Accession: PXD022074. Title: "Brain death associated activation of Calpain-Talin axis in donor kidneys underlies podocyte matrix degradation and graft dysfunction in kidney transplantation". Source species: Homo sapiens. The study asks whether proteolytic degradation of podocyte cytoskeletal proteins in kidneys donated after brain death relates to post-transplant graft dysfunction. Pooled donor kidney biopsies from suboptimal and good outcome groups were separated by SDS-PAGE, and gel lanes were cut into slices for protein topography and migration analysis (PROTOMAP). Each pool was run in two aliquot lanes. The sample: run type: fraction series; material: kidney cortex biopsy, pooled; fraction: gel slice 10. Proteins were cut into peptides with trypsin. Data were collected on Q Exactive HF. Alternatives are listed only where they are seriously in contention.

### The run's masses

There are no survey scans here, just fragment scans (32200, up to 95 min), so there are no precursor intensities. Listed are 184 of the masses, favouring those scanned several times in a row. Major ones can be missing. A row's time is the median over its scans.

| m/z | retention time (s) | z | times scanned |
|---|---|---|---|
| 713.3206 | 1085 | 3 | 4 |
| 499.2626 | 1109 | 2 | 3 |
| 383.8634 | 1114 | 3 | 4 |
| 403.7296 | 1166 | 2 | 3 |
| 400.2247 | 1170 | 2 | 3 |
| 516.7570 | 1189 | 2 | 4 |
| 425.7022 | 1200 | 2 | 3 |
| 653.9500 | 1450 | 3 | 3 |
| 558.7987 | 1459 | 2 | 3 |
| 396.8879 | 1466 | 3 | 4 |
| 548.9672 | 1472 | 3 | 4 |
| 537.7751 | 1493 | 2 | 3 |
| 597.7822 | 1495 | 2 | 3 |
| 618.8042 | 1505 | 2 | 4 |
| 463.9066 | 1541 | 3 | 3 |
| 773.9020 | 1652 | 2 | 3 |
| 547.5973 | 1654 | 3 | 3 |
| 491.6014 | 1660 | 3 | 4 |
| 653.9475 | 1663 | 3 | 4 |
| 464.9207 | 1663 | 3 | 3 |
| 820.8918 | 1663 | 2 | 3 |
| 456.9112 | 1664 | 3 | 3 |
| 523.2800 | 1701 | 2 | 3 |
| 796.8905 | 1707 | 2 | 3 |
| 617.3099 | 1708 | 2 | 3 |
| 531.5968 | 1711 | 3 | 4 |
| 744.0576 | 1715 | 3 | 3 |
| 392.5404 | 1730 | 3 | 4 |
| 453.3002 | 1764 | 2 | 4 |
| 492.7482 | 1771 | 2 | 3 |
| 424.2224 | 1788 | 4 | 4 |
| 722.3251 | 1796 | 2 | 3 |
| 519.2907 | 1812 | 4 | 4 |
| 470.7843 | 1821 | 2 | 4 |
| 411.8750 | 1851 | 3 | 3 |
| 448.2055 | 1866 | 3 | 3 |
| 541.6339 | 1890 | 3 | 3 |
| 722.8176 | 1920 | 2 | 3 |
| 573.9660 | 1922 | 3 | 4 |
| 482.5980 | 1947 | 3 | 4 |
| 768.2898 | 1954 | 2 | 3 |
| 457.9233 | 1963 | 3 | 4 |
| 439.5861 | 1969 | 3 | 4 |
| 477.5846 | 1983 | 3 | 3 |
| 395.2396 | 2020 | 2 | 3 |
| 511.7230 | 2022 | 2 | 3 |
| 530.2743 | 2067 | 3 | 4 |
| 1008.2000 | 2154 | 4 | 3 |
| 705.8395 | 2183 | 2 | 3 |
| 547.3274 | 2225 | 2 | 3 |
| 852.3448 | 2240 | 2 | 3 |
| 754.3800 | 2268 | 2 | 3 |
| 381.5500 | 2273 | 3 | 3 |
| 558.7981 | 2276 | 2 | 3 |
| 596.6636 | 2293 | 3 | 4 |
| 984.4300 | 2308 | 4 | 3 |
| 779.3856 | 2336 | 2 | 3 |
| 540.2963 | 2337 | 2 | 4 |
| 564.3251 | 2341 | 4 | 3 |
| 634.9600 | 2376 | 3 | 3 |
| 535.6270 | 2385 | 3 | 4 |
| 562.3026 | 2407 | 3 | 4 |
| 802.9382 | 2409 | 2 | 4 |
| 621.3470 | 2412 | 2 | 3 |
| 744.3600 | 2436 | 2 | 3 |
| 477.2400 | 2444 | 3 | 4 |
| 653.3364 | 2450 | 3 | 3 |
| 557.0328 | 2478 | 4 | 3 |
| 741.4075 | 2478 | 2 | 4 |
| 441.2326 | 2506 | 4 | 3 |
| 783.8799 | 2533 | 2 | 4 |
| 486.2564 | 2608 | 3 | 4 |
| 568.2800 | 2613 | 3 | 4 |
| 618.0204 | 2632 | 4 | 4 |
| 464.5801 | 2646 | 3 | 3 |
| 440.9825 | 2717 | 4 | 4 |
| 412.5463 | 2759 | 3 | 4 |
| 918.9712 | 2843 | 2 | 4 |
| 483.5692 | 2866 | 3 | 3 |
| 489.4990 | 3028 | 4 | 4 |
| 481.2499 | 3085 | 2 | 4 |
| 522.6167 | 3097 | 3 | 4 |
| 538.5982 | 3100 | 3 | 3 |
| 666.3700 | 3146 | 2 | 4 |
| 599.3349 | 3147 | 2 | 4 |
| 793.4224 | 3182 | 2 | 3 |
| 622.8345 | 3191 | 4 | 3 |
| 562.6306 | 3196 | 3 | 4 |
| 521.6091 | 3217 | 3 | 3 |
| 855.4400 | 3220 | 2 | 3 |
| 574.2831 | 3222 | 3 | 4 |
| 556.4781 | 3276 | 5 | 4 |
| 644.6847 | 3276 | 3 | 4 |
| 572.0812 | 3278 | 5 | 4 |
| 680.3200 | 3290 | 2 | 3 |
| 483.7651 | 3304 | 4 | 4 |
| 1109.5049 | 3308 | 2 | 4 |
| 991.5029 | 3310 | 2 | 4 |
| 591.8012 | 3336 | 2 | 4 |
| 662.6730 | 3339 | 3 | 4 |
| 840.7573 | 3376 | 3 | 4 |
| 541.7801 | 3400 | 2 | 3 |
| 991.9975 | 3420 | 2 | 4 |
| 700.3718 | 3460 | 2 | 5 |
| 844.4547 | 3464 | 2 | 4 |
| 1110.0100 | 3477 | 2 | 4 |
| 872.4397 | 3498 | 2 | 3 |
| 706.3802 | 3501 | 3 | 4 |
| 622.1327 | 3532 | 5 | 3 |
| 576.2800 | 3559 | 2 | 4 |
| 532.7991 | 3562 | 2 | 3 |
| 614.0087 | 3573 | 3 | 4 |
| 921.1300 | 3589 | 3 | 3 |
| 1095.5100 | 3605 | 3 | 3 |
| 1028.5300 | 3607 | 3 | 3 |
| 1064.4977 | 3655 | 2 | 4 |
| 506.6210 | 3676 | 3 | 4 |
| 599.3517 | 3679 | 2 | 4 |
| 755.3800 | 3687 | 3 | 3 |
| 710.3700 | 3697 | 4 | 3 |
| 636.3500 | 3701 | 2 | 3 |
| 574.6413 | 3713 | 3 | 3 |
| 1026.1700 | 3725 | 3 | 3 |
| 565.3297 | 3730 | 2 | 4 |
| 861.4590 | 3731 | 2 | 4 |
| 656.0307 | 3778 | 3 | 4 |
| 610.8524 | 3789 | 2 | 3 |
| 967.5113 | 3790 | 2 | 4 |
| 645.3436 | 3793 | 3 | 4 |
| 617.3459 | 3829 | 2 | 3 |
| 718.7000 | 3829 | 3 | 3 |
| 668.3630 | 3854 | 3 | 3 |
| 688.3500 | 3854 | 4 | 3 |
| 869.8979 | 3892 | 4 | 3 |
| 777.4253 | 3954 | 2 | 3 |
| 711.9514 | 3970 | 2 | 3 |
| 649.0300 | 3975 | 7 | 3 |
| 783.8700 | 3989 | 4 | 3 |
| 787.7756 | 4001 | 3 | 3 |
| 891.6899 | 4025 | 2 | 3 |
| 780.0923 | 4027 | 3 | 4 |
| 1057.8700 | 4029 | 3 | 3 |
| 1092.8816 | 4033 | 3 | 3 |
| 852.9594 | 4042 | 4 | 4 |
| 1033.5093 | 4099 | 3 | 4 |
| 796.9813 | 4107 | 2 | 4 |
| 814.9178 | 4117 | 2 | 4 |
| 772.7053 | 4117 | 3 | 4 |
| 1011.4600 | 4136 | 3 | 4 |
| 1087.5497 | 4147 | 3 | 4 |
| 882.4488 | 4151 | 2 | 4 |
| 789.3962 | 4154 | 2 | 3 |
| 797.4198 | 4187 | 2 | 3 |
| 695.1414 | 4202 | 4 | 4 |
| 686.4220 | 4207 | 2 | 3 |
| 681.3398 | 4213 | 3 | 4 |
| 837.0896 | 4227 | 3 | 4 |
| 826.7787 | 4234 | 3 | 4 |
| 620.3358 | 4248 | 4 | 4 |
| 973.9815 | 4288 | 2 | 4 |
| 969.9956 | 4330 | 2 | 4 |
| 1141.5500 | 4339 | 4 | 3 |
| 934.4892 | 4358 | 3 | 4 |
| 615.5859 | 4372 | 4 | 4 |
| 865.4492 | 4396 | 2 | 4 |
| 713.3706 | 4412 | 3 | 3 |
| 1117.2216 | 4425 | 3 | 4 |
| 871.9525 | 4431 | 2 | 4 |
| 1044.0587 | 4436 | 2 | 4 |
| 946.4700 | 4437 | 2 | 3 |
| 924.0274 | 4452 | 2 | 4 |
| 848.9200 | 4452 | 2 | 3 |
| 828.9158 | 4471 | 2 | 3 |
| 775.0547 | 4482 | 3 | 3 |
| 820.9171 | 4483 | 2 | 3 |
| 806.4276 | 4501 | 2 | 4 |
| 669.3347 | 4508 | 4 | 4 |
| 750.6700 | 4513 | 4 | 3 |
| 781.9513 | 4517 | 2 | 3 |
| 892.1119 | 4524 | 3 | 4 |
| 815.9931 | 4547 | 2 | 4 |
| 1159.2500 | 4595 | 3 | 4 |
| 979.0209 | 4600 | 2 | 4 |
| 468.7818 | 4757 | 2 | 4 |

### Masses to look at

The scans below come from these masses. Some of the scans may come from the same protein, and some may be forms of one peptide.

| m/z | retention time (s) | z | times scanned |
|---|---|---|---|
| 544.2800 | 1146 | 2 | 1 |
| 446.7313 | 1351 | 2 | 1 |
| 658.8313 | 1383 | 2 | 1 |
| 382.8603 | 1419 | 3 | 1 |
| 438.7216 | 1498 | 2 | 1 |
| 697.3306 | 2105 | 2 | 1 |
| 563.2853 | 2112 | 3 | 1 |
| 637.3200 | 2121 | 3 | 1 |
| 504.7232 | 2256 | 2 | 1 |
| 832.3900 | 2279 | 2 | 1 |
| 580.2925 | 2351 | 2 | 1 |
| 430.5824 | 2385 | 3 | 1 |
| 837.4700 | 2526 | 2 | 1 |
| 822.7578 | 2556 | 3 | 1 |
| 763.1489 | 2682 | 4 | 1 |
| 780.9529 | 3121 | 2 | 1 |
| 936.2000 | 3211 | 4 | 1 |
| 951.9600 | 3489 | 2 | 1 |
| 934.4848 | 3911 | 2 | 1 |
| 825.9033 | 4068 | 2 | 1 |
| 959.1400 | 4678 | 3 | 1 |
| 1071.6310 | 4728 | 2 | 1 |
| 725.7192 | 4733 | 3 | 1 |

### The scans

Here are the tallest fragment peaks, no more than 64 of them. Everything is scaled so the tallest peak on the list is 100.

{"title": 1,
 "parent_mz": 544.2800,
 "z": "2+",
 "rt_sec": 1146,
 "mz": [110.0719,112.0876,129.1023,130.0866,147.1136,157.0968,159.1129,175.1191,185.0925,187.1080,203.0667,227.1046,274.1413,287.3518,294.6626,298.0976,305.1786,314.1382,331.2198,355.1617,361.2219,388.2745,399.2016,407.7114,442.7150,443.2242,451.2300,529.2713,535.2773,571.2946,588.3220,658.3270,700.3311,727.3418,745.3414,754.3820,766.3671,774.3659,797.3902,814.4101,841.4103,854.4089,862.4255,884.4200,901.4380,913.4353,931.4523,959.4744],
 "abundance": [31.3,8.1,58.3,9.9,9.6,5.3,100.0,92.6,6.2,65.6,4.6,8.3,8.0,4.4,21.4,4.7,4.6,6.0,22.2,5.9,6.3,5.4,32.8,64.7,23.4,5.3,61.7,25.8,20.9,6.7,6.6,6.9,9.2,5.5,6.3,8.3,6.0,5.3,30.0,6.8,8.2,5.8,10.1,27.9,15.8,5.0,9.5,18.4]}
Rank 1: SVSPEQERR (high)
From: TBC1 domain family member 17 (TBC1D17, Q9HA65)
Marked peaks: 112.0876 is imm. R-NH3 | 157.0968 is internal SP-CO | 159.1129 is a(2) | 175.1191 is y(1) | 185.0925 is internal SP | 187.1080 is b(2) | 227.1046 is internal PE | 274.1413 is b(3) | 294.6626 is y(4)++ | 331.2198 is y(2) | 355.1617 is internal PEQ | 399.2016 is y(6)-NH3++ | 407.7114 is y(6)++ | 442.7150 is y(7)-NH3++ | 451.2300 is y(7)++ | 535.2773 is precursor-H2O++ | 571.2946 is y(4)-NH3 | 588.3220 is y(4) | 700.3311 is y(5)-NH3 | 797.3902 is y(6)-NH3 | 814.4101 is y(6) | 884.4200 is y(7)-NH3 | 901.4380 is y(7) | 913.4353 is b(8)

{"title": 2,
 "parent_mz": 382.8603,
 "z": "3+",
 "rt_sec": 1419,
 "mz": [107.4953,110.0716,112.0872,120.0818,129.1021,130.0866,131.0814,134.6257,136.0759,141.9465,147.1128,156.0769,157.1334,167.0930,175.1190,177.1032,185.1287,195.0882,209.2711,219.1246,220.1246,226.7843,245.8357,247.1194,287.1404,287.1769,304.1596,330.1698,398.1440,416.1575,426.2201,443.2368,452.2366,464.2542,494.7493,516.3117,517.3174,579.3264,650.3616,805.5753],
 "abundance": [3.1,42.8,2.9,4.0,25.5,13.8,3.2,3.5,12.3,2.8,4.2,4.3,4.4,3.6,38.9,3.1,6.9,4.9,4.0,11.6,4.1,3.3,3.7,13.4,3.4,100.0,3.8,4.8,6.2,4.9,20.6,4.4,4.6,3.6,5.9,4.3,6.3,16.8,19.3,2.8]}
Rank 1: TGHYDLRER (high)
From: Threonine synthase-like 1 (THNSL1, Q8IYQ7)
Marked peaks: 110.0716 is imm. H | 112.0872 is imm. R-NH3 | 131.0814 is a(2) | 136.0759 is imm. Y | 167.0930 is internal GH-CO | 175.1190 is y(1) | 195.0882 is internal GH | 287.1769 is y(4)++ | 304.1596 is y(2) | 330.1698 is y(7)+++ | 416.1575 is internal HYD | 426.2201 is y(6)++ | 443.2368 is y(3)-NH3 | 494.7493 is y(7)++

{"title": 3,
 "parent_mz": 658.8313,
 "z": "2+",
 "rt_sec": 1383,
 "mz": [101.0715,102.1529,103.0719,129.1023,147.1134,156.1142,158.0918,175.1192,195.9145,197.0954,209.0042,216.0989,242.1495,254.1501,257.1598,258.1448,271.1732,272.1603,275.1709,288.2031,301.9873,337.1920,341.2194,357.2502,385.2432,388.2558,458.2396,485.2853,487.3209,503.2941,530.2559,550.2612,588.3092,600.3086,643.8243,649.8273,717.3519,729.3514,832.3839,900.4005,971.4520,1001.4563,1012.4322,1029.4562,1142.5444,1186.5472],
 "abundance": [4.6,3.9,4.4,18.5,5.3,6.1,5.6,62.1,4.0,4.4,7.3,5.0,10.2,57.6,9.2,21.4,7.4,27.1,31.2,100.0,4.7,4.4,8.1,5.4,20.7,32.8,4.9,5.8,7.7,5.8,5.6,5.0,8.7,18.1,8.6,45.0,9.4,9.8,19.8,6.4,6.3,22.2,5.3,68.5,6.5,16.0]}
Rank 1: ISQRDENGELR (very high)
From: Protein phosphatase 1G (PPM1G, O15355)
Marked peaks: 101.0715 is imm. Q | 158.0918 is y(1)-NH3 | 175.1192 is y(1) | 216.0989 is internal SQ | 271.1732 is y(2)-NH3 | 288.2031 is y(2) | 485.2853 is b(4) | 550.2612 is y(9)-NH3++ | 588.3092 is y(5) | 600.3086 is b(5) | 649.8273 is precursor-H2O++ | 717.3519 is y(6) | 729.3514 is b(6) | 832.3839 is y(7) | 971.4520 is y(8)-NH3 | 1012.4322 is b(9)-NH3 | 1029.4562 is b(9) | 1142.5444 is b(10) | 1186.5472 is y(10)-NH3

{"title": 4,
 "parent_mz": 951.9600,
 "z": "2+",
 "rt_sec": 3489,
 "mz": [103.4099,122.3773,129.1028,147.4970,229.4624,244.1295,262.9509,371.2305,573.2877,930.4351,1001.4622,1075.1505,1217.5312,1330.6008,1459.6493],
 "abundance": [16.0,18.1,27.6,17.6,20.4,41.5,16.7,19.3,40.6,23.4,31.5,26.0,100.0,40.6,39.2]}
Rank 1: SLDKEISEAFTSTGFDR (high)
From: Bcl-2-like protein 13 (BCL2L13, Q9BXK5)
Marked peaks: 244.1295 is internal DK | 573.2877 is b(5) | 930.4351 is y(8) | 1001.4622 is y(9) | 1217.5312 is y(11) | 1330.6008 is y(12) | 1459.6493 is y(13)

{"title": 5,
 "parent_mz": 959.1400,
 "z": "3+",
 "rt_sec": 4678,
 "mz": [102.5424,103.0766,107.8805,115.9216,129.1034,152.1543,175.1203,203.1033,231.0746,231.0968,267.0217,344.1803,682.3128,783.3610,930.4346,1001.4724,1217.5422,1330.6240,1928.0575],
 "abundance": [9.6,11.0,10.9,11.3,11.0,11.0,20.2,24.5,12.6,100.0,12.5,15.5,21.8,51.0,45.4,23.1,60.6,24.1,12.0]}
Rank 1: TEIEEELKSLDKEISEAFTSTGFDR at M+1 (high)
From: Bcl-2-like protein 13 (BCL2L13, Q9BXK5)
Marked peaks: 175.1203 is y(1) | 203.1033 is a(2) | 231.0968 is b(2) | 344.1803 is b(3) | 682.3128 is y(6) | 783.3610 is y(7) | 930.4346 is y(8) | 1001.4724 is y(9) | 1217.5422 is y(11) | 1330.6240 is y(12)

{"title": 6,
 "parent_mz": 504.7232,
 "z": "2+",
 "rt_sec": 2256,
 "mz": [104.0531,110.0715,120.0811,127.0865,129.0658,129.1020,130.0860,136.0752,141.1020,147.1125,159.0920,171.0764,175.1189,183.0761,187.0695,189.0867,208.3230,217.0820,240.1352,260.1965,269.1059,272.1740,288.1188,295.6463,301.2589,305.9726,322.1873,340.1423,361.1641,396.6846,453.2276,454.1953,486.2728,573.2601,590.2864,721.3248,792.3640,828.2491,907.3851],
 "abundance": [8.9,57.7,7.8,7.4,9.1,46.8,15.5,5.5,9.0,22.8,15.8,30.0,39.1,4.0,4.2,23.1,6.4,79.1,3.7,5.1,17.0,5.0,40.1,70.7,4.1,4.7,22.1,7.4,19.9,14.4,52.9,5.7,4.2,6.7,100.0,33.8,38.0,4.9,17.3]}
Rank 1: TDAMHMFR (very high)
From: Sodium/mannose cotransporter SLC5A10 (SLC5A10, A0PJK1)
Marked peaks: 104.0531 is imm. M | 110.0715 is imm. H | 120.0811 is imm. F | 175.1189 is y(1) | 187.0695 is internal DA | 189.0867 is a(2) | 217.0820 is b(2) | 269.1059 is internal MH | 288.1188 is b(3) | 295.6463 is y(4)++ | 322.1873 is y(2) | 340.1423 is internal AMH | 361.1641 is y(5)++ | 396.6846 is y(6)++ | 453.2276 is y(3) | 454.1953 is y(7)++ | 573.2601 is y(4)-NH3 | 590.2864 is y(4) | 721.3248 is y(5) | 792.3640 is y(6) | 907.3851 is y(7)

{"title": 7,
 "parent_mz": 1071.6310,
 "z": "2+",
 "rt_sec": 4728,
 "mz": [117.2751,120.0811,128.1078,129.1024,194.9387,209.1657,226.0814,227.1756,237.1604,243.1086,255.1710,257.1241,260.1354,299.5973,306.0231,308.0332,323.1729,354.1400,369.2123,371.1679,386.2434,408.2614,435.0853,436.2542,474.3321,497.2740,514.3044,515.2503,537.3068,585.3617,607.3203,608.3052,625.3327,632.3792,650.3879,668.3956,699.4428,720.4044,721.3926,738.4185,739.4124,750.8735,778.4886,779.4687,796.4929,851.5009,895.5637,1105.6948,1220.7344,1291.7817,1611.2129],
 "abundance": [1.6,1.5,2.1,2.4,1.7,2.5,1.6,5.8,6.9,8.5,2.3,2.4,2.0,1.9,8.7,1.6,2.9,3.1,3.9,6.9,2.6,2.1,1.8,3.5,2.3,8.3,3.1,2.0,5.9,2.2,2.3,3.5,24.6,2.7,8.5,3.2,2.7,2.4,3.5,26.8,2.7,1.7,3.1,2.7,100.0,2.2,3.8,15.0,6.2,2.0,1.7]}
Rank 1: (+42.01)-LVNQQLLADPLVPPQLTIK (high)
From: NADH-ubiquinone oxidoreductase 75 kDa subunit, mitochondrial (NDUFS1, P28331)
Marked peaks: 128.1078 is a(1) | 129.1024 is y(1)-H2O | 227.1756 is a(2) | 237.1604 is b(2)-H2O | 243.1086 is internal NQ | 255.1710 is b(2) | 257.1241 is internal QQ | 323.1729 is internal PPQ | 369.2123 is b(3) | 371.1679 is internal NQQ | 436.2542 is internal PPQL | 474.3321 is y(4) | 497.2740 is b(4) | 537.3068 is internal PPQLT | 585.3617 is y(5)-NH3 | 607.3203 is b(5)-H2O | 608.3052 is b(5)-NH3 | 625.3327 is b(5) | 632.3792 is internal PLVPPQ | 650.3879 is internal PPQLTI | 699.4428 is y(6) | 720.4044 is b(6)-H2O | 721.3926 is b(6)-NH3 | 738.4185 is b(6) | 778.4886 is y(7)-H2O | 779.4687 is y(7)-NH3 | 796.4929 is y(7) | 851.5009 is b(7) | 895.5637 is y(8) | 1105.6948 is y(10) | 1220.7344 is y(11) | 1291.7817 is y(12)

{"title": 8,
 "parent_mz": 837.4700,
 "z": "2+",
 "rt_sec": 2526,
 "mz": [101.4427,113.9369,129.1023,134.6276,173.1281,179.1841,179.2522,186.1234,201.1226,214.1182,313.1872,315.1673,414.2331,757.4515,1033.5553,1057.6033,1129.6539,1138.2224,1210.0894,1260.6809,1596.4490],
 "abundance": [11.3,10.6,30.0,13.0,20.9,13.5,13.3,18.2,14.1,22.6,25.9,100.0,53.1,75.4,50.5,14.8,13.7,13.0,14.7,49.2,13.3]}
Rank 1: TVNVVQFEPSKGAIGK (high)
From: Glycine--tRNA ligase (GARS1, P41250)
Marked peaks: 129.1023 is y(1)-H2O | 173.1281 is a(2) | 186.1234 is y(2)-H2O | 201.1226 is b(2) | 214.1182 is internal VN | 313.1872 is internal VNV | 315.1673 is b(3) | 414.2331 is b(4) | 757.4515 is y(8) | 1033.5553 is y(10) | 1260.6809 is y(12)

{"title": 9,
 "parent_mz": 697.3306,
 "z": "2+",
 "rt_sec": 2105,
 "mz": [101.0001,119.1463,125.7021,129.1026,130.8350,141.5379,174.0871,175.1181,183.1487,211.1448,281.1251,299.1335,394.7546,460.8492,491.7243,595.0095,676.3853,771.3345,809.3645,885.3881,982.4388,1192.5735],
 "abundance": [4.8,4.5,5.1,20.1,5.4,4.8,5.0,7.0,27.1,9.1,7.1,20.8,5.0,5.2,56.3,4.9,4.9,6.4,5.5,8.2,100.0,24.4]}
Rank 1: NSPLPNC(+57.02)TYATR (very high)
From: Tight junction-associated protein 1 (TJAP1, Q5JTD0)
Marked peaks: 174.0871 is a(2) | 175.1181 is y(1) | 183.1487 is internal PL-CO | 211.1448 is internal PL | 281.1251 is b(3)-H2O | 299.1335 is b(3) | 491.7243 is y(8)++ | 771.3345 is y(6) | 885.3881 is y(7) | 982.4388 is y(8) | 1192.5735 is y(10)

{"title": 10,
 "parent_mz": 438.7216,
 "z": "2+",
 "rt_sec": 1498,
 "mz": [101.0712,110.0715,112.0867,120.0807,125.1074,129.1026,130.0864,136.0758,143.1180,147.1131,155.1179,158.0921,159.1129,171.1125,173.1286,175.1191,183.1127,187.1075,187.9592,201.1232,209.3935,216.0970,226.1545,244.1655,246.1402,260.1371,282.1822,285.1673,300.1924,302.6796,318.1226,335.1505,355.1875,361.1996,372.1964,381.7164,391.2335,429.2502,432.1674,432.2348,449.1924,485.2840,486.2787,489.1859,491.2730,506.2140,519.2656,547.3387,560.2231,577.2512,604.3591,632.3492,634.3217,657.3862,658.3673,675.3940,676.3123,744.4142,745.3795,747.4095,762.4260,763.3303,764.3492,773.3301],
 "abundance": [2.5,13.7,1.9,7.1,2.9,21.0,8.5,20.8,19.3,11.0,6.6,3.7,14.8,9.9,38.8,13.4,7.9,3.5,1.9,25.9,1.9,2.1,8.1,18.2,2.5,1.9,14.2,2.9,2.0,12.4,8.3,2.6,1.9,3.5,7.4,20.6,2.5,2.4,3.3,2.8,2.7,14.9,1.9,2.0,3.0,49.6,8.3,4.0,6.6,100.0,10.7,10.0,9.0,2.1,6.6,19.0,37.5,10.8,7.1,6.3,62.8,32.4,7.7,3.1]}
Rank 1: LSVAGNC(+57.02)R (very high)
From: NADH-ubiquinone oxidoreductase 75 kDa subunit, mitochondrial (NDUFS1, P28331)
Marked peaks: 112.0867 is imm. R-NH3 | 143.1180 is internal VA-CO | 158.0921 is y(1)-NH3 | 159.1129 is internal SV-CO | 171.1125 is internal VA | 173.1286 is a(2) | 175.1191 is y(1) | 183.1127 is b(2)-H2O | 187.1075 is internal SV | 201.1232 is b(2) | 282.1822 is b(3)-H2O | 300.1924 is b(3) | 318.1226 is y(2)-NH3 | 335.1505 is y(2) | 432.1674 is y(3)-NH3 | 449.1924 is y(3) | 489.1859 is y(4)-NH3 | 506.2140 is y(4) | 560.2231 is y(5)-NH3 | 577.2512 is y(5)
Likely also present: LSQRFPK (2+, m/z 438.26): 147.1131 is y(1) | 244.1655 is y(2) | 391.2335 is y(3) | 485.2840 is b(4) | 547.3387 is y(4) | 632.3492 is b(5) | 675.3940 is y(5) | 762.4260 is y(6)

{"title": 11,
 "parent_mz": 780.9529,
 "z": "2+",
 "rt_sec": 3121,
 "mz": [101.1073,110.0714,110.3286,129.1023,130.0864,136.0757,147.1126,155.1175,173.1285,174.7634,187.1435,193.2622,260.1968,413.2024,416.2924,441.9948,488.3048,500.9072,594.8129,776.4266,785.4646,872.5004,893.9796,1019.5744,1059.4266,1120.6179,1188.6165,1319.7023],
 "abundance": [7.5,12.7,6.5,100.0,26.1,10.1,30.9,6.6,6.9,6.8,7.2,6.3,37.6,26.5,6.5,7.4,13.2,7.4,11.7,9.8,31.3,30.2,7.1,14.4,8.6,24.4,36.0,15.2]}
Rank 1: KLAQTFSPSIDILK (very high)
From: Threonine synthase-like 1 (THNSL1, Q8IYQ7)
Marked peaks: 101.1073 is a(1) | 129.1023 is y(1)-H2O | 130.0864 is y(1)-NH3 | 147.1126 is y(1) | 260.1968 is y(2) | 413.2024 is internal PSID | 488.3048 is y(4) | 594.8129 is b(11)++ | 776.4266 is b(7) | 785.4646 is y(7) | 872.5004 is y(8) | 1019.5744 is y(9) | 1120.6179 is y(10) | 1188.6165 is b(11) | 1319.7023 is y(12)

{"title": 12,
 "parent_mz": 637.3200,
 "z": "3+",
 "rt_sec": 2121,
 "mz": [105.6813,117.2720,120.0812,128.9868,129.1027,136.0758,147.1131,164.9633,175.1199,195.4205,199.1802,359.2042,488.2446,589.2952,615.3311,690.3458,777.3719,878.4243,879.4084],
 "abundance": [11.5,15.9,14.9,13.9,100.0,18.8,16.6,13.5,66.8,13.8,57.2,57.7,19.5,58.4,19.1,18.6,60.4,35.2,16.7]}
Rank 1: LLC(+57.02)GKETMVTSTTEPSR (high)
From: Glucosidase 2 subunit beta (PRKCSH, P14314)
Marked peaks: 175.1199 is y(1) | 199.1802 is a(2) | 359.2042 is y(3) | 488.2446 is y(4) | 589.2952 is y(5) | 690.3458 is y(6) | 777.3719 is y(7) | 878.4243 is y(8)

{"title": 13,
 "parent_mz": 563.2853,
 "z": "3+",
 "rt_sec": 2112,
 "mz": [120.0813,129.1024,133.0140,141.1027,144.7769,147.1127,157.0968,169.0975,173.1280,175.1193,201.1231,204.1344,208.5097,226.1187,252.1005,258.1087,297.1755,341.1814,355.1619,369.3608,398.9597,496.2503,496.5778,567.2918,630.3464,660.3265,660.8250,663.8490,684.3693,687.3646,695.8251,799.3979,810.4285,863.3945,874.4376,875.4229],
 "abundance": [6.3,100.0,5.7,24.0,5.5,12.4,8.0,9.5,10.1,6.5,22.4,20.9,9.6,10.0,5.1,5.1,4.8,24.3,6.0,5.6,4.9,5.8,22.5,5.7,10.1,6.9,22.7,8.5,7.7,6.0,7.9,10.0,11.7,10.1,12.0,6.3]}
Rank 1: LSPAGEMKPM(+15.99)PLSEGK (high)
From: Bcl-2-like protein 13 (BCL2L13, Q9BXK5)
Marked peaks: 129.1024 is y(1)-H2O | 147.1127 is y(1) | 173.1280 is a(2) | 201.1231 is b(2) | 204.1344 is y(2) | 226.1187 is internal PAG | 258.1087 is internal AGE | 355.1619 is internal PAGE | 496.5778 is y(14)+++ | 567.2918 is y(10)++ | 630.3464 is y(6) | 660.3265 is y(12)++ | 874.4376 is y(8)

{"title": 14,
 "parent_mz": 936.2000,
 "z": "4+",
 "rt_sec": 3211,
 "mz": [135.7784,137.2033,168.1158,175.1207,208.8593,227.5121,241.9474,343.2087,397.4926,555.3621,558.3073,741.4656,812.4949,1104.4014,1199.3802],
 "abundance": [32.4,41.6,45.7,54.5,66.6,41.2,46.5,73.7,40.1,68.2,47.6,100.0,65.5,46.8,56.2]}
Rank 1: SENNSSNSDIVHVEKEEVPEGM(+15.99)EEAAVASVVLPAR at M+3 (very low); else SENNSSN(+0.98)SDIVHVEKEEVPEGM(+15.99)EEAAVASVVLPAR at M+2 (very low); else SEN(+0.98)NSSNSDIVHVEKEEVPEGM(+15.99)EEAAVASVVLPAR at M+2 (very low); else SENN(+0.98)SSNSDIVHVEKEEVPEGM(+15.99)EEAAVASVVLPAR at M+2 (very low)
The 1 Da shift has two readings: isotope or deamidation.
From: Bcl-2-like protein 13 (BCL2L13, Q9BXK5), if the peptide is right
Marked peaks (top candidate): 175.1207 is y(1) | 343.2087 is y(3) | 555.3621 is y(5) | 741.4656 is y(7) | 812.4949 is y(8)

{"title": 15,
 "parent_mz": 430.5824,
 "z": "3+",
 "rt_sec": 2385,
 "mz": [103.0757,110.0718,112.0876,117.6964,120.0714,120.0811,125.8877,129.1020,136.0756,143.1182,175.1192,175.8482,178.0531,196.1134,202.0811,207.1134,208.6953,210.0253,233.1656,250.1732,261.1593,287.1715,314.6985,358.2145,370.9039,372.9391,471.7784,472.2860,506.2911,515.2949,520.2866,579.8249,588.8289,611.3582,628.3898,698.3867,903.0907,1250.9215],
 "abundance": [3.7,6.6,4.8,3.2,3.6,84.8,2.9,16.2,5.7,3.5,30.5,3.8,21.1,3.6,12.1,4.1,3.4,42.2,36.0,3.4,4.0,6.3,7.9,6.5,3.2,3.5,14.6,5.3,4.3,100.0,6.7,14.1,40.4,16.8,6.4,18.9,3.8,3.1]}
Rank 1: IFSGGLSPSLRR (very high)
From: TBC1 domain family member 17 (TBC1D17, Q9HA65)
Marked peaks: 112.0876 is imm. R-NH3 | 120.0811 is imm. F | 175.1192 is y(1) | 202.0811 is internal SGG | 233.1656 is a(2) | 261.1593 is b(2) | 314.6985 is y(5)++ | 358.2145 is y(6)++ | 471.7784 is y(9)++ | 506.2911 is y(10)-H2O++ | 515.2949 is y(10)++ | 579.8249 is y(11)-H2O++ | 588.8289 is y(11)++ | 611.3582 is y(5)-NH3 | 628.3898 is y(5)

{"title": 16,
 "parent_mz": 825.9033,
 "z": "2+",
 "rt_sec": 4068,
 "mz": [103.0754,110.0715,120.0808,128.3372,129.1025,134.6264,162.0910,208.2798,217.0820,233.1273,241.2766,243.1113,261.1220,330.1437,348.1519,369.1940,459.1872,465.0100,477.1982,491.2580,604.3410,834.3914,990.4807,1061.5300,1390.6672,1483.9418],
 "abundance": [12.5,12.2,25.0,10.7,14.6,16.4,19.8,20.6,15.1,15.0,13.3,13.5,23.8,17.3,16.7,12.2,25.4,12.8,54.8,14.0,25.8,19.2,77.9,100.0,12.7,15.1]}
Rank 1: (+42.01)-FASEIAGVDDLGTTGR (high)
From: NADH-ubiquinone oxidoreductase 75 kDa subunit, mitochondrial (NDUFS1, P28331)
Marked peaks: 120.0808 is imm. F | 162.0910 is a(1) | 217.0820 is internal SE | 233.1273 is a(2) | 243.1113 is b(2)-H2O | 261.1220 is b(2) | 330.1437 is b(3)-H2O | 348.1519 is b(3) | 459.1872 is b(4)-H2O | 477.1982 is b(4) | 491.2580 is y(5) | 604.3410 is y(6) | 834.3914 is y(8) | 990.4807 is y(10) | 1061.5300 is y(11) | 1390.6672 is y(14)

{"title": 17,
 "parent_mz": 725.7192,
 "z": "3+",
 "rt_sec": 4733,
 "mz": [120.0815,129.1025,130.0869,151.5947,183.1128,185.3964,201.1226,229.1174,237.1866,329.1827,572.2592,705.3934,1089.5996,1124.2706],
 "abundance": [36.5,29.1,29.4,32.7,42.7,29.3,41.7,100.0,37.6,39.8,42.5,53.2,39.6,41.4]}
Rank 1: IDVEDILC(+57.02)KAEAISLQMVK (low)
From: TBC1 domain family member 15 (TBC1D15, Q8TC07), if the peptide is right
Marked peaks: 129.1025 is y(1)-H2O | 130.0869 is y(1)-NH3 | 201.1226 is a(2) | 229.1174 is b(2) | 329.1827 is internal KAE | 572.2592 is b(5) | 705.3934 is y(6) | 1089.5996 is y(10)

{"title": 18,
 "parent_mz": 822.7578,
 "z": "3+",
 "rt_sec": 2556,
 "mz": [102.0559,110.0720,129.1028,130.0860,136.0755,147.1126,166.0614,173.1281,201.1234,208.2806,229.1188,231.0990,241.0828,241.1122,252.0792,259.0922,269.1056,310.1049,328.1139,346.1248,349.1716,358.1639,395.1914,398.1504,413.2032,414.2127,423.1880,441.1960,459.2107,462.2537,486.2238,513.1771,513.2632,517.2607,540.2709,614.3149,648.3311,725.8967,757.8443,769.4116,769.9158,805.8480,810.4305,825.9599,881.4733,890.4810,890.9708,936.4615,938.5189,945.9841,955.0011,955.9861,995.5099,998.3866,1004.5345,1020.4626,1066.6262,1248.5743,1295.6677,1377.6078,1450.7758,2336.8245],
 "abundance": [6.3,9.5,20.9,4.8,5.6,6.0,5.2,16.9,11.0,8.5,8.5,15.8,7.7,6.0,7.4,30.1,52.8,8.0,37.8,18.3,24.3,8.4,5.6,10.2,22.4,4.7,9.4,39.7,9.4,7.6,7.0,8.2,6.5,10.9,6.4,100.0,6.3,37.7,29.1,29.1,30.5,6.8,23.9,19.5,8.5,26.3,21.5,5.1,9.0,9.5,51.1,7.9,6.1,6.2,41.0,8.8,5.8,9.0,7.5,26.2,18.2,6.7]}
Rank 1: EESLVEELSPASEKKPVPPSEGK (very high)
From: Bcl-2-like protein 13 (BCL2L13, Q9BXK5)
Marked peaks: 102.0559 is a(1) | 129.1028 is y(1)-H2O | 130.0860 is y(1)-NH3 | 147.1126 is y(1) | 173.1281 is internal SL-CO | 201.1234 is internal SL | 229.1188 is internal VE | 231.0990 is a(2) | 241.0828 is b(2)-H2O | 259.0922 is b(2) | 328.1139 is b(3)-H2O | 346.1248 is b(3) | 358.1639 is internal VEE | 441.1960 is b(4)-H2O | 459.2107 is b(4) | 513.2632 is internal PASEK | 517.2607 is y(5) | 540.2709 is b(5)-H2O | 614.3149 is y(6) | 725.8967 is y(14)++ | 769.4116 is y(15)++ | 769.9158 is y(15)++ isotope | 810.4305 is y(8) | 825.9599 is y(16)++ | 881.4733 is y(17)-H2O++ | 890.4810 is y(17)++ | 938.5189 is y(9) | 945.9841 is y(18)-H2O++ | 955.0011 is y(18)++ | 1004.5345 is y(19)++ | 1066.6262 is y(10) | 1450.7758 is y(14)

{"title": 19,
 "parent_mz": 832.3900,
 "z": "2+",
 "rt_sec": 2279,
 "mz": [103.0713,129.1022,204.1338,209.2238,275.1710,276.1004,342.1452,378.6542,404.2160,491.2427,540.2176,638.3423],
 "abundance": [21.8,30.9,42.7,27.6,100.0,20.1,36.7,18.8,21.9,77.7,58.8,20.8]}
Rank 1: SPEKKATEDEGSEQK at M+1 (low)
From: Antithrombin-III (SERPINC1, P01008), if the peptide is right
Marked peaks: 129.1022 is y(1)-H2O | 275.1710 is y(2) | 404.2160 is y(3) | 491.2427 is y(4)

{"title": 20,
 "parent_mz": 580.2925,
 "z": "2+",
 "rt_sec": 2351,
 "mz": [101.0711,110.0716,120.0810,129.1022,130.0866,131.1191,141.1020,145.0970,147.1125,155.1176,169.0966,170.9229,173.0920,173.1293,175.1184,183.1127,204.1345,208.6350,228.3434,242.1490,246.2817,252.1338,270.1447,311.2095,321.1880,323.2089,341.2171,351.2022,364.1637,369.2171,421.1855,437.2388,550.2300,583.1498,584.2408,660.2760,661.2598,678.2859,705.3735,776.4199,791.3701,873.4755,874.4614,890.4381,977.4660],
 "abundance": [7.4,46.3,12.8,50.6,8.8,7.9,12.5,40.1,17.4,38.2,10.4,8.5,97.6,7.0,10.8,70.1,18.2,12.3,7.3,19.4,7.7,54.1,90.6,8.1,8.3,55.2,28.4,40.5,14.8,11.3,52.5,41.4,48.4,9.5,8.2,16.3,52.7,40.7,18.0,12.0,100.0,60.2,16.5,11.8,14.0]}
Rank 1: (+26.02)-VGSVLQEGC(+57.02)GK (high)
From: Succinate dehydrogenase [ubiquinone] flavoprotein subunit, mitochondrial (SDHA, P31040)
Marked peaks: 101.0711 is imm. Q | 129.1022 is y(1)-H2O | 130.0866 is y(1)-NH3 | 147.1125 is y(1) | 155.1176 is a(2) | 183.1127 is b(2) | 204.1345 is y(2) | 242.1490 is a(3) | 252.1338 is b(3)-H2O | 270.1447 is b(3) | 341.2171 is a(4) | 351.2022 is b(4)-H2O | 364.1637 is y(3) | 369.2171 is b(4) | 421.1855 is y(4) | 550.2300 is y(5) | 660.2760 is y(6)-H2O | 661.2598 is y(6)-NH3 | 678.2859 is y(6) | 791.3701 is y(7) | 890.4381 is y(8) | 977.4660 is y(9)

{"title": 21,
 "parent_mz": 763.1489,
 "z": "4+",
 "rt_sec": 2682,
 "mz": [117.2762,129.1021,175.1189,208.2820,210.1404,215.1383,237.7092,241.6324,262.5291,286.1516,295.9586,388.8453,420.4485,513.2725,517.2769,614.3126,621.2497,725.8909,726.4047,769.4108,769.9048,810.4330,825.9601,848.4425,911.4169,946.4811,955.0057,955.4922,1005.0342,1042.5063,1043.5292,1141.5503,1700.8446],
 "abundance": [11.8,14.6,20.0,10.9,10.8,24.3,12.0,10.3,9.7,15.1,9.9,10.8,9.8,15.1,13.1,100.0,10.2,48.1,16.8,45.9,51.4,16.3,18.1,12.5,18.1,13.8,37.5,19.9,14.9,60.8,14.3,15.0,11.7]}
Against scan 18, the neutral mass is about 583.31 Da heavier. Shared peaks include that scan's y(6), y(8), y(14)++, y(15)++, y(16)++ and y(18)++. Shifted by that mass: that scan's b(4) to 1042.5063 (b(9) here).
Rank 1: EINAREESLVEELSPASEKKPVPPSEGK (high)
From: Bcl-2-like protein 13 (BCL2L13, Q9BXK5)
Marked peaks: 129.1021 is y(1)-H2O | 215.1383 is a(2) | 286.1516 is internal RE | 513.2725 is y(15)+++ | 614.3126 is y(6) | 725.8909 is y(14)++ | 769.4108 is y(15)++ | 810.4330 is y(8) | 825.9601 is y(16)++ | 911.4169 is b(8)-H2O | 946.4811 is y(18)-NH3++ | 955.0057 is y(18)++ | 1042.5063 is b(9)

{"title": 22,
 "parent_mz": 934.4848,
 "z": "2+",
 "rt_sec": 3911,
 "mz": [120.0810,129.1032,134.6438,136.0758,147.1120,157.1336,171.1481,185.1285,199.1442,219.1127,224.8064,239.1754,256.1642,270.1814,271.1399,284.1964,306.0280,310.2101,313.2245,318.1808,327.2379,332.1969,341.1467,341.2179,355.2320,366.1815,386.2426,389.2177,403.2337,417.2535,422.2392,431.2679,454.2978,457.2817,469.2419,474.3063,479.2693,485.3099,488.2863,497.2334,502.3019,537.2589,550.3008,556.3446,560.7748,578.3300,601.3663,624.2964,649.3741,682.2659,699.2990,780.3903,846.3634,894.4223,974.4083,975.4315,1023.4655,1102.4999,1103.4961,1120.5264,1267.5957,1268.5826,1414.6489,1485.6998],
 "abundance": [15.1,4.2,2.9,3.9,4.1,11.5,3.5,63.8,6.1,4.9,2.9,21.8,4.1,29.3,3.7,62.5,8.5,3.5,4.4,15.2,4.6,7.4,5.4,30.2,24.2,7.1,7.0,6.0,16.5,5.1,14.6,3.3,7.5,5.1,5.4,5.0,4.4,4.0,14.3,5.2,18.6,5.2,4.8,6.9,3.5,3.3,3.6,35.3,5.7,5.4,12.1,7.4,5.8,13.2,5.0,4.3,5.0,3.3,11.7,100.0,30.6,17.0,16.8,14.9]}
Rank 1: IAVVAFFPENGVSDFQK (very high)
From: Threonine synthase-like 1 (THNSL1, Q8IYQ7)
Marked peaks: 120.0810 is imm. F | 129.1032 is y(1)-H2O | 147.1120 is y(1) | 157.1336 is a(2) | 171.1481 is internal VV-CO | 185.1285 is b(2) | 199.1442 is internal VV | 219.1127 is internal AF | 270.1814 is internal AVV | 271.1399 is internal NGV | 284.1964 is b(3) | 318.1808 is internal VAF | 341.1467 is internal PEN | 341.2179 is internal AVVA | 366.1815 is internal AFF | 422.2392 is y(3) | 454.2978 is b(5) | 497.2334 is internal PENGV | 537.2589 is y(4) | 560.7748 is y(10)++ | 601.3663 is b(6) | 624.2964 is y(5) | 780.3903 is y(7) | 894.4223 is y(8) | 1023.4655 is y(9) | 1102.4999 is y(10)-H2O | 1103.4961 is y(10)-NH3 | 1120.5264 is y(10) | 1267.5957 is y(11) | 1414.6489 is y(12) | 1485.6998 is y(13)

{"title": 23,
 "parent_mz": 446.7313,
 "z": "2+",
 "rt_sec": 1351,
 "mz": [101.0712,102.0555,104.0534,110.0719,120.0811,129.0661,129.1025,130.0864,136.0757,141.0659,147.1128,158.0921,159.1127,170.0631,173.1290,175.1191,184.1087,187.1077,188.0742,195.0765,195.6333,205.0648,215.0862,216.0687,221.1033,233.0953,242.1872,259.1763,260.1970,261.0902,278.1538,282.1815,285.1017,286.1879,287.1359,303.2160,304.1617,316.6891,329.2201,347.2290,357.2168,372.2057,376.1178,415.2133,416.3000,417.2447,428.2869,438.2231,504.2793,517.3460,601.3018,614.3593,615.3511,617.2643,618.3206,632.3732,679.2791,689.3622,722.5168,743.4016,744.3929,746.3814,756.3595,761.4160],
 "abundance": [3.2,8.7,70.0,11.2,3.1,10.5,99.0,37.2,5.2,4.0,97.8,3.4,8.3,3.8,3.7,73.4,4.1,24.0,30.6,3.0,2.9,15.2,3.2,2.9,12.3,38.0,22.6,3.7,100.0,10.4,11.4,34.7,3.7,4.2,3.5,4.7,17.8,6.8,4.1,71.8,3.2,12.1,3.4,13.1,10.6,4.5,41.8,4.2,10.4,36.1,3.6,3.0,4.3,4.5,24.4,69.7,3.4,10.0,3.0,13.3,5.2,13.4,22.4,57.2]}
Rank 1: MEDTLKR (very high)
From: Glycine--tRNA ligase (GARS1, P41250)
Marked peaks: 102.0555 is imm. E | 104.0534 is imm. M | 158.0921 is y(1)-NH3 | 175.1191 is y(1) | 233.0953 is a(2) | 259.1763 is y(4)++ | 261.0902 is b(2) | 286.1879 is y(2)-NH3 | 303.2160 is y(2) | 316.6891 is y(5)++ | 372.2057 is y(6)-H2O++ | 376.1178 is b(3) | 416.3000 is y(3) | 438.2231 is precursor-NH3++ | 517.3460 is y(4) | 614.3593 is y(5)-H2O | 615.3511 is y(5)-NH3 | 632.3732 is y(5) | 743.4016 is y(6)-H2O | 744.3929 is y(6)-NH3 | 761.4160 is y(6)

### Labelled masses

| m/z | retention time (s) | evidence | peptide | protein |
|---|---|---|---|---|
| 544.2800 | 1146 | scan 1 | SVSPEQERR | TBC1D17 |
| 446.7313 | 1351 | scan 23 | MEDTLKR | GARS1 |
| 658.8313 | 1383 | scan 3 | ISQRDENGELR | PPM1G |
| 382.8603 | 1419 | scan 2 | TGHYDLRER | THNSL1 |
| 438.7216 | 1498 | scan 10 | LSVAGNC(+57.02)R | NDUFS1 |
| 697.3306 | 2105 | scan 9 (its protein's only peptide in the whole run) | NSPLPNC(+57.02)TYATR | TJAP1 (rests on one peptide) |
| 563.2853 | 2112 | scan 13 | LSPAGEMKPM(+15.99)PLSEGK | BCL2L13 |
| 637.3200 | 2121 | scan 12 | LLC(+57.02)GKETMVTSTTEPSR | PRKCSH |
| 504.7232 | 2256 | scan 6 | TDAMHMFR | SLC5A10 |
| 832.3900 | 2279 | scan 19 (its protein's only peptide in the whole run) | SPEKKATEDEGSEQK at M+1 (only a guess) | SERPINC1, if the peptide is right (rests on one peptide) |
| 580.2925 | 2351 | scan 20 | (+26.02)-VGSVLQEGC(+57.02)GK | SDHA |
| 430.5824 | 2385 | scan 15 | IFSGGLSPSLRR | TBC1D17 |
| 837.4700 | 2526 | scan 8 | TVNVVQFEPSKGAIGK | GARS1 |
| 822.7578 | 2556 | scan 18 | EESLVEELSPASEKKPVPPSEGK | BCL2L13 |
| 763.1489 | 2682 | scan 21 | EINAREESLVEELSPASEKKPVPPSEGK | BCL2L13 |
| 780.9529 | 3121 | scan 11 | KLAQTFSPSIDILK | THNSL1 |
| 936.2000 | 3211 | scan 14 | SENNSSNSDIVHVEKEEVPEGM(+15.99)EEAAVASVVLPAR at M+3 (only a guess) | BCL2L13, if the peptide is right |
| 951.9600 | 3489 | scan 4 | SLDKEISEAFTSTGFDR | BCL2L13 |
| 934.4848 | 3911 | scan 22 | IAVVAFFPENGVSDFQK | THNSL1 |
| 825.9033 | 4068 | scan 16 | (+42.01)-FASEIAGVDDLGTTGR | NDUFS1 |
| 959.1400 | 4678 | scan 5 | TEIEEELKSLDKEISEAFTSTGFDR at M+1 | BCL2L13 |
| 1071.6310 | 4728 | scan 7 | (+42.01)-LVNQQLLADPLVPPQLTIK | NDUFS1 |
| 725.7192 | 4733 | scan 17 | IDVEDILC(+57.02)KAEAISLQMVK (uncertain) | TBC1D15, if the peptide is right |

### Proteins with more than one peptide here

- Scans 1 and 15: 2 peptides of TBC1 domain family member 17 (TBC1D17, Q9HA65). These scans cover residues 306-317 and 356-364 of its 648 residues.
- Scans 2, 11 and 22: 3 peptides of Threonine synthase-like 1 (THNSL1, Q8IYQ7). These scans cover residues 401-417 and 546-568 of its 743 residues.
- Scans 4, 5, 13, 18 and 21: 5 peptides of Bcl-2-like protein 13 (BCL2L13, Q9BXK5). These scans cover residues 61-85, 413-440 and 443-458 of its 485 residues. Scan 14 may belong here too.
- Scans 7, 10 and 16: 3 peptides of NADH-ubiquinone oxidoreductase 75 kDa subunit, mitochondrial (NDUFS1, P28331). These scans cover residues 69-76, 185-200 and 674-692 of its 727 residues.
- Scans 8 and 23: 2 peptides of Glycine--tRNA ligase (GARS1, P41250). These scans cover residues 124-130 and 491-506 of its 739 residues.